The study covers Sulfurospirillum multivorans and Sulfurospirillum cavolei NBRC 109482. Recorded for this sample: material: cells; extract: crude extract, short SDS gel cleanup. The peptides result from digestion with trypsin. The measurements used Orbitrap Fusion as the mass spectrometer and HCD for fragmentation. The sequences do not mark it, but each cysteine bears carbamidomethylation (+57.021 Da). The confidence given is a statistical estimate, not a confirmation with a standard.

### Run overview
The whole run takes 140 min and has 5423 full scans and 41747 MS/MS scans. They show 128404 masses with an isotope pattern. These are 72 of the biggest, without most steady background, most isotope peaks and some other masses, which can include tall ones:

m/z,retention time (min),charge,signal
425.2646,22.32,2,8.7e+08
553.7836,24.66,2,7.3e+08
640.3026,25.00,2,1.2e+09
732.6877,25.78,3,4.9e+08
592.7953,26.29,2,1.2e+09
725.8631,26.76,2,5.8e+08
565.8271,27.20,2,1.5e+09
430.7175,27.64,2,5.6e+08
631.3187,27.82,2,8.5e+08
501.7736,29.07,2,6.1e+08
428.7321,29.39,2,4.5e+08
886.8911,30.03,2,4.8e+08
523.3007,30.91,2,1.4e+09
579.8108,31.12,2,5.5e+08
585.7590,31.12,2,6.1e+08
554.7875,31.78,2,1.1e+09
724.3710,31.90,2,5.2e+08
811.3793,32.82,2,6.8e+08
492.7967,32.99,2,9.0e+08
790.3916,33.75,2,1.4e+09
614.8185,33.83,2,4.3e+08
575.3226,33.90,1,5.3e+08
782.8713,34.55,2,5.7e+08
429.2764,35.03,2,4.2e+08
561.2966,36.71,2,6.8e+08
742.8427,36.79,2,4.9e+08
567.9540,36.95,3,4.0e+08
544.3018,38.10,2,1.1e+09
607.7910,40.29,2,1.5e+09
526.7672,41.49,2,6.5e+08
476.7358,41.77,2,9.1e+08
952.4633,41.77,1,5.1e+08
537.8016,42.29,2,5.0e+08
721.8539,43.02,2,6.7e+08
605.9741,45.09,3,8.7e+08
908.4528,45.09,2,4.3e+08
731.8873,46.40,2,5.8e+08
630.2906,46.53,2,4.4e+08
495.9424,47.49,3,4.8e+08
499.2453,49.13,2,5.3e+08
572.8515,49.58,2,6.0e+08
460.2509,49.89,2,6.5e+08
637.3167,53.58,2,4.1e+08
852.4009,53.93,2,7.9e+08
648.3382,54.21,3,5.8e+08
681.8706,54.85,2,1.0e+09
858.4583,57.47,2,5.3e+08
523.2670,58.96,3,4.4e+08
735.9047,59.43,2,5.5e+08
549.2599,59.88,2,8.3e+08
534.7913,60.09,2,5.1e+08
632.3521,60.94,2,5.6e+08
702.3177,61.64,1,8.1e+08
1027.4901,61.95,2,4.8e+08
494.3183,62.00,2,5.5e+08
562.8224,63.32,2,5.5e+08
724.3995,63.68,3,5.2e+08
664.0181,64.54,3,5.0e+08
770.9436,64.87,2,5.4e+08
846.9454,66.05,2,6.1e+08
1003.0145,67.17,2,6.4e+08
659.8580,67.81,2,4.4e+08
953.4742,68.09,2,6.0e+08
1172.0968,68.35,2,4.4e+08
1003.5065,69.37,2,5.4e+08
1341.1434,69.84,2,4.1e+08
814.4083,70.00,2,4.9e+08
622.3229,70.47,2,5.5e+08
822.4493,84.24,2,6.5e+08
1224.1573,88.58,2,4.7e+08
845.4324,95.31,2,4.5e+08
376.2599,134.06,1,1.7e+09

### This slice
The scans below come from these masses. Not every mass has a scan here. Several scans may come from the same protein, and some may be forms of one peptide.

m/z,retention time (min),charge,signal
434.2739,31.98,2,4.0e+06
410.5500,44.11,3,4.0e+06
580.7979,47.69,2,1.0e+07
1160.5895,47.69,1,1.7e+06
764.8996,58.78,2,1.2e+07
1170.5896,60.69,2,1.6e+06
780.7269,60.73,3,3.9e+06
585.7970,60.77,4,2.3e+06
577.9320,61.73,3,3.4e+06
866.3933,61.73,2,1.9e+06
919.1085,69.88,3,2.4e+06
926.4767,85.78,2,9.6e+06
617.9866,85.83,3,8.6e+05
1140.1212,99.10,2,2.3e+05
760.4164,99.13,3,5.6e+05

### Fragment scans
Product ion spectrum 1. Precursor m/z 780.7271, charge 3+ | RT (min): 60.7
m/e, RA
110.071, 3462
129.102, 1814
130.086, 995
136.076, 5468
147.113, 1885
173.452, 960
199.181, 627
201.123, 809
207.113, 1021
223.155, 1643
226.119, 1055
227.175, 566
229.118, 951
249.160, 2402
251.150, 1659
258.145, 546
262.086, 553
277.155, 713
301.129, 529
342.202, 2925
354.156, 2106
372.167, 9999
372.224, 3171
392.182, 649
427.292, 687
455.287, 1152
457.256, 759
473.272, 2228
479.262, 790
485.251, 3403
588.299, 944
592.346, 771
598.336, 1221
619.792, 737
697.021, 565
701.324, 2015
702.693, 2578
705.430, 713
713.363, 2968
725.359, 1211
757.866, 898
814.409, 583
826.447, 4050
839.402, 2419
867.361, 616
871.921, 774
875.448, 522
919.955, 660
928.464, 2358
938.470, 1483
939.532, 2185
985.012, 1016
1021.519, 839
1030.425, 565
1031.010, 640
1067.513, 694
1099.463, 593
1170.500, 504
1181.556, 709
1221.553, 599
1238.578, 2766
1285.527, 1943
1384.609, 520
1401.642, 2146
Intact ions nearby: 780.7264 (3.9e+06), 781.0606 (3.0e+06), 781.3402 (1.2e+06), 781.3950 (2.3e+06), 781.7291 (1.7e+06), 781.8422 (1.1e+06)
Call: AYHILDIIYGNEVNHDTPQK
Estimated probability: 0.99
Source protein: FeS oxidoreductase (SMUL_2100, A0AA86AM59)
Peak annotations:
110.071	imm(H)
129.102	y1-H2O
130.086	y1-NH3
136.076	imm(Y)
147.113	y1
199.181	int(IL-CO)
201.123	int(LD-CO)
207.113	a2
223.155	int(HI-CO)
226.119	int(PQ)
227.175	int(IL)
229.118	int(LD)
251.150	int(HI)
258.145	y2-NH3
301.129	int(YH)
342.202	int(ILD)
354.156	b3-H2O
372.167	b3
372.224	y3
455.287	int(ILDI)
457.256	a4
473.272	y4
479.262	int(HILD)
485.251	b4
588.299	y5
598.336	b5
619.792	y11^2
701.324	y12^2
702.693	y18^3
713.363	b6
725.359	y6
757.866	y13^2
814.409	y14^2
826.447	b7
839.402	y7
871.921	y15^2
919.955	y16-NH3^2
928.464	y16^2
938.470	y8
939.532	b8
985.012	y17^2
1067.513	y9
1181.556	y10
1221.553	y11-NH3
1238.578	y11
1384.609	y12-NH3
1401.642	y12
Probable co-eluting peptide: YLDADDSFEMDIK, 2+, precursor 781.34. Ions: b2 277.155, b3 392.182, y9 1099.463, y10 1170.500, y11 1285.527

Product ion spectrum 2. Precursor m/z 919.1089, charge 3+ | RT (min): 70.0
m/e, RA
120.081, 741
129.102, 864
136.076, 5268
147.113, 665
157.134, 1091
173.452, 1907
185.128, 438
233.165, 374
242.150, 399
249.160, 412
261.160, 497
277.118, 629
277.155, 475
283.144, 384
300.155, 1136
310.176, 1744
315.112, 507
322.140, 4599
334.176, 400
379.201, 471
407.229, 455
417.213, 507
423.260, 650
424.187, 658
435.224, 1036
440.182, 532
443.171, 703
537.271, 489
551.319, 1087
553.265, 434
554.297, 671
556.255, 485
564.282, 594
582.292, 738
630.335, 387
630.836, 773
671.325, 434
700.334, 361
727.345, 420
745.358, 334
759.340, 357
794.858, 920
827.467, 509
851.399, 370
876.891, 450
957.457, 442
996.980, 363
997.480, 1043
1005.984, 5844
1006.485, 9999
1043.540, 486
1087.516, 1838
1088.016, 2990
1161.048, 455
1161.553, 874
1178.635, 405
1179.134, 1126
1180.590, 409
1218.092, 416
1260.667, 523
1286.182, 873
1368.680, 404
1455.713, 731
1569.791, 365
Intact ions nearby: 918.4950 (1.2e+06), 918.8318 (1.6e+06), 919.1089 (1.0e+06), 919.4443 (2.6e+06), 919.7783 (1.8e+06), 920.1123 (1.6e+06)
Call: TGYLFYPGCQLSSTHTDYIGAIYK
Estimated probability: 0.99
Source protein: FeS oxidoreductase (SMUL_2100, A0AA86AM59)
Peak annotations:
120.081	imm(F)
129.102	y1-H2O
136.076	imm(Y)
147.113	y1
157.134	int(AI-CO)
185.128	int(AI)
233.165	int(LF-CO)
242.150	int(QL)
249.160	int(YL-CO)
261.160	int(LF)
277.155	int(YL)
310.176	y2
315.112	int(PGC)
322.140	b3
334.176	int(GYL)
407.229	a4
417.213	b4-H2O
423.260	y3
435.224	b4
443.171	int(PGCQ)
551.319	y5
554.297	a5
556.255	int(PGCQL)
564.282	b5-H2O
582.292	b5
727.345	b6-H2O
745.358	b6
827.467	y7
957.457	y17^2
996.980	y18-H2O^2
1005.984	y18^2
1006.485	y18^2 M+1
1043.540	y9
1087.516	y19^2
1088.016	y19^2 M+1
1161.048	y20^2
1161.553	y20^2 M+1
1180.590	y10
1368.680	y12
1455.713	y13

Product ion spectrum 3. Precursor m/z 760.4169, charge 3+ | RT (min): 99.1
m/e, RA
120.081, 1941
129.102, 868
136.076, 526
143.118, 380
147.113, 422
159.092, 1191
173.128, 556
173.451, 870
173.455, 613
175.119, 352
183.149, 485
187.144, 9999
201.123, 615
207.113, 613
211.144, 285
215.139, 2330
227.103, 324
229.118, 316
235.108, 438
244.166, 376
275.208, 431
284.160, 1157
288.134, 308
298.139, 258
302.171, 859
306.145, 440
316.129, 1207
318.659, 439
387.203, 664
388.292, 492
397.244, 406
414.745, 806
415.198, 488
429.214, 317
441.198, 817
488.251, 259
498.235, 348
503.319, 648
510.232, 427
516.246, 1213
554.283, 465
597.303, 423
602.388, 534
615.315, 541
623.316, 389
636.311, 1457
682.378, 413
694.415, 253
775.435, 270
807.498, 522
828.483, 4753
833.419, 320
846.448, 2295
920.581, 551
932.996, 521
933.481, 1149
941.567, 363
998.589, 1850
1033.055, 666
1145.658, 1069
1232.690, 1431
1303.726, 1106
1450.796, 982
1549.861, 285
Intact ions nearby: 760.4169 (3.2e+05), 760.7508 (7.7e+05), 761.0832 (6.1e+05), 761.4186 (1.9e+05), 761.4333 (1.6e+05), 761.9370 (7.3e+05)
Call: TISLWEVFASFGLPEVDIKK
Estimated probability: 0.99
Source protein: FeS oxidoreductase (SMUL_2100, A0AA86AM59)
Peak annotations:
120.081	imm(F)
129.102	y1-H2O
147.113	y1
159.092	imm(W)
173.128	int(IS-CO)
183.149	int(LP-CO)
187.144	a2
201.123	int(IS)
207.113	int(SF-CO)
211.144	int(LP)
215.139	b2
227.103	int(PE)
229.118	int(EV)
235.108	int(SF)
275.208	y2
284.160	b3-H2O
288.134	int(WE-CO)
302.171	b3
306.145	int(FAS)
316.129	int(WE)
387.203	int(SLW)
388.292	y3
397.244	b4-H2O
414.745	y7^2
415.198	int(WEV)
429.214	int(LWE)
441.198	int(PEVD)
503.319	y4
516.246	int(SLWE)
554.283	int(PEVDI)
602.388	y5
682.378	int(PEVDIK)
775.435	y14^2
828.483	y7
932.996	y16^2
941.567	y8
998.589	y9
1033.055	y18^2
1145.658	y10
1232.690	y11
1303.726	y12
1450.796	y13
1549.861	y14

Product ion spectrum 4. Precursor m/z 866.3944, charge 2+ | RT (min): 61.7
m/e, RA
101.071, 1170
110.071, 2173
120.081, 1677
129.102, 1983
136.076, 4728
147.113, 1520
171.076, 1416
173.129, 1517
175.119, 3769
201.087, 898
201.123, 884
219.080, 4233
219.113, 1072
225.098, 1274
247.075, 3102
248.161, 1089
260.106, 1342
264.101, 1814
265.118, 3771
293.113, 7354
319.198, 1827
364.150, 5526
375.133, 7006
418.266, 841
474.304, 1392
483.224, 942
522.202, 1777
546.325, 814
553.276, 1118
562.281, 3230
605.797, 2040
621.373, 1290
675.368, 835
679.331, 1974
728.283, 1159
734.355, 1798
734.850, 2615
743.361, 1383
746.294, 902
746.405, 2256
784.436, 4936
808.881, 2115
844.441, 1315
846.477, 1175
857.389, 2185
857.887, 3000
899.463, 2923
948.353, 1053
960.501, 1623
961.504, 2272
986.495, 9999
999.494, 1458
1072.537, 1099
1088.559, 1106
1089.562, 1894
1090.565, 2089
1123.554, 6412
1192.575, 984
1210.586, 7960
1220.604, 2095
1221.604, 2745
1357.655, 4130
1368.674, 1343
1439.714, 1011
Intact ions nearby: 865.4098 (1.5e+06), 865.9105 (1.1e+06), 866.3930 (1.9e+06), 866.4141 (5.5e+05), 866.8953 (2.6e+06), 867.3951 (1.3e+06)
Call: DMQFSHSDYFSLVR
Estimated probability: 0.99
Source protein: FeS oxidoreductase (SMUL_2100, A0AA86AM59)
Peak annotations:
101.071	imm(Q)
110.071	imm(H)
120.081	imm(F)
136.076	imm(Y)
173.129	int(SL-CO)
175.119	y1
201.123	int(SL)
219.080	a2
225.098	int(SH)
247.075	b2
260.106	int(MQ)
375.133	b3
474.304	y4
522.202	b4
553.276	y9-H2O^2
562.281	y9^2
605.797	y10^2
621.373	y5
679.331	y11^2
728.283	b6-H2O
734.355	y12-H2O^2
734.850	y12-NH3^2
743.361	y12^2
746.294	b6
784.436	y6
808.881	y13^2
857.389	precursor-H2O^2
857.887	precursor-NH3^2
899.463	y7
948.353	b8
986.495	y8
1123.554	y9
1192.575	y10-H2O
1210.586	y10
1357.655	y11
Probable co-eluting peptide: YEAFMQDVAEQVATK, 2+, precursor 865.41. Ions: y1 147.113, y2 248.161, b2 293.113, y3 319.198, b3 364.150, y4 418.266, y5 546.325, y6 675.368, y7 746.405, y9 960.501, y10 1088.559

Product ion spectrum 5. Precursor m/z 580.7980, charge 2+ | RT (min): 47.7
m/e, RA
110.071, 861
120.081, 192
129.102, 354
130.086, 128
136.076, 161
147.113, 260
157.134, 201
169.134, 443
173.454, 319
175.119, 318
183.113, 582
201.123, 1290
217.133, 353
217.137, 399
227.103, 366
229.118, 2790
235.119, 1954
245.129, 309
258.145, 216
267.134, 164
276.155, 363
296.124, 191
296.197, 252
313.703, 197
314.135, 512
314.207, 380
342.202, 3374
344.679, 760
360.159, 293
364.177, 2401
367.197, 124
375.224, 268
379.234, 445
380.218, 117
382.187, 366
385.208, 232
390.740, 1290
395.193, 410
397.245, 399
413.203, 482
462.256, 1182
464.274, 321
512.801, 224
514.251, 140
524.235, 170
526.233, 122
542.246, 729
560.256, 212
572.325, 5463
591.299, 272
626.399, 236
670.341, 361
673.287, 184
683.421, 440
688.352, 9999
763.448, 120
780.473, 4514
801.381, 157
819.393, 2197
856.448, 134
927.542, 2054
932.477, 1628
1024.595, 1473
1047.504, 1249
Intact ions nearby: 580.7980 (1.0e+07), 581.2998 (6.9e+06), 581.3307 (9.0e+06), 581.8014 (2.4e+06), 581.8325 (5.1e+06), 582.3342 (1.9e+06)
Call: LDLMPESVEK
Estimated probability: 0.99
Source protein: FeS oxidoreductase (SMUL_2100, A0AA86AM59)
Peak annotations:
129.102	y1-H2O
130.086	y1-NH3
147.113	y1
201.123	a2
227.103	int(PE)
229.118	b2
258.145	y2-H2O
276.155	y2
296.124	int(PES-H2O)
314.135	int(PES)
314.207	a3
342.202	b3
344.679	y6^2
360.159	int(DLM)
375.224	y3
413.203	int(PESV)
462.256	y4
542.246	int(PESVE)
591.299	y5
670.341	y6-H2O
688.352	y6
801.381	y7-H2O
819.393	y7
932.477	y8
1047.504	y9

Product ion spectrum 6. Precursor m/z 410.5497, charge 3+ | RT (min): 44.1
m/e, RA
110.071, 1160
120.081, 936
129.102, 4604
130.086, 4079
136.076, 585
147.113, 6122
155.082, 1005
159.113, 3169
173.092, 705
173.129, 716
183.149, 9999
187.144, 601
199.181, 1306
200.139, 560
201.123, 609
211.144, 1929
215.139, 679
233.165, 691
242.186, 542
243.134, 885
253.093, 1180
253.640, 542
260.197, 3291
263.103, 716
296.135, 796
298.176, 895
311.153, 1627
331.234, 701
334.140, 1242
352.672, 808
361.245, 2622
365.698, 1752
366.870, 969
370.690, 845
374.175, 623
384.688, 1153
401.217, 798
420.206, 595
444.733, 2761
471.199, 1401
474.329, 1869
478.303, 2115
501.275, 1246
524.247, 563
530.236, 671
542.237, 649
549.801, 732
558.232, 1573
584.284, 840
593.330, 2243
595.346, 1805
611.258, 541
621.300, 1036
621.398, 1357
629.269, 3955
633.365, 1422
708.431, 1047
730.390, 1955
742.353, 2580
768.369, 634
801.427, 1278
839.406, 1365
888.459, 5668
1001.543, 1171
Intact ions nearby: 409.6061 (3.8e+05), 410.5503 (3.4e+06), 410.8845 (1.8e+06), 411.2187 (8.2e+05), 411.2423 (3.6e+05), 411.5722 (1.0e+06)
Call: MPISAHDFALK
Estimated probability: 0.90
Close rivals: MPLSAHDFALK 0.05
The sequence fits with Ile and with Leu.
Source protein: FeS oxidoreductase (SMUL_2100, A0AA86AM59)
Peak annotations for the leading candidate:
110.071	imm(H)
120.081	imm(F)
129.102	y1-H2O
130.086	y1-NH3
147.113	y1
242.186	y2-H2O
260.197	y2
296.135	int(SAH)
298.176	int(PIS)
331.234	y3
334.140	int(DFA)
365.698	y6^2
366.870	y10^3
401.217	y7^2
444.733	y8^2
471.199	int(AHDF)
478.303	y4
501.275	y9^2
549.801	y10^2
593.330	y5
621.300	int(PISAHD)
730.390	y6
801.427	y7
888.459	y8
1001.543	y9

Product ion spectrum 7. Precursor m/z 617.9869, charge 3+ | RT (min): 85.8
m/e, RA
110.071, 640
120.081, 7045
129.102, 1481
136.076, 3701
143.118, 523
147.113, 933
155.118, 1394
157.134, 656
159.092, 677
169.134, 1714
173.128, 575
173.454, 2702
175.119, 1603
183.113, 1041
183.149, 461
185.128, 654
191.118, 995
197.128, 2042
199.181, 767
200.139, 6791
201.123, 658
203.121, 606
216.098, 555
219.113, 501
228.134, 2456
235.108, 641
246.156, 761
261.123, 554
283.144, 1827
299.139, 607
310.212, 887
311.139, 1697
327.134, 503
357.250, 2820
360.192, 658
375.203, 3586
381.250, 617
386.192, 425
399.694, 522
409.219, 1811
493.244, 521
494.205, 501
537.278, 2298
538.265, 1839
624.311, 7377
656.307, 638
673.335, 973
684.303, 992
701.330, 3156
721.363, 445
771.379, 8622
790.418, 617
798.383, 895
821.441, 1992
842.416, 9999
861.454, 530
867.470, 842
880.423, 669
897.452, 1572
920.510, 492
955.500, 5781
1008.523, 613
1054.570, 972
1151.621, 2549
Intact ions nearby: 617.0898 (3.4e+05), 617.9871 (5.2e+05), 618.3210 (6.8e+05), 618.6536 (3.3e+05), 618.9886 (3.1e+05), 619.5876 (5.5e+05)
Call: NLFYYPVIAFSQYAR
Estimated probability: 0.99
Source protein: FeS oxidoreductase (SMUL_2100, A0AA86AM59)
Peak annotations:
120.081	imm(F)
136.076	imm(Y)
157.134	int(IA-CO)
169.134	int(PV-CO)
175.119	y1
185.128	int(IA)
191.118	int(AF-CO)
197.128	int(PV)
200.139	a2
216.098	int(SQ)
219.113	int(AF)
228.134	b2
235.108	int(FS)
246.156	y2
261.123	int(YP)
283.144	int(FY-CO)
299.139	int(YY-CO)
310.212	int(PVI)
311.139	int(FY)
327.134	int(YY)
360.192	int(YPV)
375.203	b3
381.250	int(PVIA)
386.192	y6^2
409.219	y3
537.278	y4
538.265	b4
624.311	y5
673.335	a5
684.303	b5-NH3
701.330	b5
771.379	y6
798.383	b6
842.416	y7
880.423	b7-NH3
897.452	b7
955.500	y8
1054.570	y9
1151.621	y10

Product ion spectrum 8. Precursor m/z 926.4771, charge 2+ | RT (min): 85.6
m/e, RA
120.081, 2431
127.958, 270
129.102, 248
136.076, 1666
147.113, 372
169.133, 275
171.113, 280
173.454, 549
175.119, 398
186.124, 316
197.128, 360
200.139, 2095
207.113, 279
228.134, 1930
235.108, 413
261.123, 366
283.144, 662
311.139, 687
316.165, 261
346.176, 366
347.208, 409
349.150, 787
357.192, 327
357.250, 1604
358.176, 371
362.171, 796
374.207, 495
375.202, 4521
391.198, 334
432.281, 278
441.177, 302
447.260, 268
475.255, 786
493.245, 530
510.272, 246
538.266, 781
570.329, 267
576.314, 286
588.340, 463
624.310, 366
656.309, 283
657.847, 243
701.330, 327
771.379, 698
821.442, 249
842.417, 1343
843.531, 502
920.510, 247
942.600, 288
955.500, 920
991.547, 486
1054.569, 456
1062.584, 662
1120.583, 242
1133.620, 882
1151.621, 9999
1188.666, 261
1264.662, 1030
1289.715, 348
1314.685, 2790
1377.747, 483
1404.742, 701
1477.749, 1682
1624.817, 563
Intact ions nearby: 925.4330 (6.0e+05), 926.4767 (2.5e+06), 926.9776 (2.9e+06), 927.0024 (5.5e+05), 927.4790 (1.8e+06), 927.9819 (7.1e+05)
The same neutral mass as scan 7, in a different charge state and at about the same time. Shared peaks include that scan's b5, y1, y5, y6, y7, y8, y9 and y10.
Call: NLFYYPVIAFSQYAR
Estimated probability: 0.99
Source protein: FeS oxidoreductase (SMUL_2100, A0AA86AM59)
Peak annotations:
120.081	imm(F)
136.076	imm(Y)
169.133	int(PV-CO)
175.119	y1
197.128	int(PV)
200.139	a2
207.113	int(FS-CO)
228.134	b2
235.108	int(FS)
261.123	int(YP)
283.144	int(FY-CO)
311.139	int(FY)
347.208	a3
357.192	b3-H2O
358.176	b3-NH3
375.202	b3
510.272	a4
538.266	b4
576.314	y10^2
624.310	y5
657.847	y11^2
701.330	b5
771.379	y6
842.417	y7
955.500	y8
1054.569	y9
1133.620	y10-H2O
1151.621	y10
1314.685	y11
1477.749	y12
1624.817	y13

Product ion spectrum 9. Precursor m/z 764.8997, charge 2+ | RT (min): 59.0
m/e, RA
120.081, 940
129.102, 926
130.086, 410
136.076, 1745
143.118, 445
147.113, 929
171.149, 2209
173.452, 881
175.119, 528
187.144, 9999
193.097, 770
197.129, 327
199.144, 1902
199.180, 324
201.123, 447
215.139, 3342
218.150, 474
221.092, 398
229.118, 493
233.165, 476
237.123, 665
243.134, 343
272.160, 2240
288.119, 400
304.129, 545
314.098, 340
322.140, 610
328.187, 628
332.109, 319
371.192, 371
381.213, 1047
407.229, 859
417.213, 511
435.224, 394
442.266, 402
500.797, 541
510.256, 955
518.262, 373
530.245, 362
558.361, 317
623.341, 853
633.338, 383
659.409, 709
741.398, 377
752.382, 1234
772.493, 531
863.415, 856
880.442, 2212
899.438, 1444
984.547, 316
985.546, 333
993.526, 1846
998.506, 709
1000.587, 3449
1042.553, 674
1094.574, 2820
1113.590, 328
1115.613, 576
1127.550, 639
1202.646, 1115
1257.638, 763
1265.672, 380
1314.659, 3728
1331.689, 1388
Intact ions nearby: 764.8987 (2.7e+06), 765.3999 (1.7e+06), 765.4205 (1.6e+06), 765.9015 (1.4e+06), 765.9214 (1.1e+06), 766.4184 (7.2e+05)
Call: TLGYTIQELEYAK
Estimated probability: 0.99
Source protein: FeS oxidoreductase (SMUL_2100, A0AA86AM59)
Peak annotations:
129.102	y1-H2O
130.086	y1-NH3
136.076	imm(Y)
147.113	y1
187.144	a2
193.097	int(GY-CO)
197.129	b2-H2O
201.123	y2-NH3
215.139	b2
218.150	y2
221.092	int(GY)
243.134	int(EL)
272.160	b3
304.129	int(GYT-H2O)
322.140	int(GYT)
371.192	int(IQE)
381.213	y3
407.229	a4
417.213	b4-H2O
435.224	b4
510.256	y4
518.262	b5-H2O
623.341	y5
752.382	y6
863.415	y7-NH3
880.442	y7
993.526	y8
1094.574	y9
1257.638	y10
1314.659	y11
Probable co-eluting peptide: VVESDPMLTANILK, 2+, precursor 765.42. Ions: b2 199.144, b3 328.187, b5 530.245, y5 558.361, y6 659.409, y7 772.493, y9 1000.587, y10 1115.613, y11 1202.646, y12 1331.689

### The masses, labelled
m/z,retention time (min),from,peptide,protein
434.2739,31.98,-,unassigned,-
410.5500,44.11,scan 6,MPISAHDFALK,FeS oxidoreductase (A0AA86AM59)
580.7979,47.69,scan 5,LDLMPESVEK,FeS oxidoreductase (A0AA86AM59)
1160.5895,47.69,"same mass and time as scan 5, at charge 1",LDLMPESVEK,FeS oxidoreductase (A0AA86AM59)
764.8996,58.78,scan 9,TLGYTIQELEYAK,FeS oxidoreductase (A0AA86AM59)
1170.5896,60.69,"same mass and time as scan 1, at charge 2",AYHILDIIYGNEVNHDTPQK,FeS oxidoreductase (A0AA86AM59)
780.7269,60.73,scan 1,AYHILDIIYGNEVNHDTPQK,FeS oxidoreductase (A0AA86AM59)
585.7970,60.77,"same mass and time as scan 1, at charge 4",AYHILDIIYGNEVNHDTPQK,FeS oxidoreductase (A0AA86AM59)
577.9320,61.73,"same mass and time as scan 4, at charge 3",DMQFSHSDYFSLVR,FeS oxidoreductase (A0AA86AM59)
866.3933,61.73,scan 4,DMQFSHSDYFSLVR,FeS oxidoreductase (A0AA86AM59)
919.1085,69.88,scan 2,TGYLFYPGCQLSSTHTDYIGAIYK,FeS oxidoreductase (A0AA86AM59)
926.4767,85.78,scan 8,NLFYYPVIAFSQYAR,FeS oxidoreductase (A0AA86AM59)
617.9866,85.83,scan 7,NLFYYPVIAFSQYAR,FeS oxidoreductase (A0AA86AM59)
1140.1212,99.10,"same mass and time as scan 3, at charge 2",TISLWEVFASFGLPEVDIKK,FeS oxidoreductase (A0AA86AM59)
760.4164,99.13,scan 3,TISLWEVFASFGLPEVDIKK,FeS oxidoreductase (A0AA86AM59)

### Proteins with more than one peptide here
- Scans 1, 2, 3, 4, 5, 6, 7, 8 and 9: 8 peptides of FeS oxidoreductase (SMUL_2100, A0AA86AM59). These scans cover residues 384-408, 418-432, 441-464, 496-505, 538-557, 586-598 and 651-670 of its 787 residues.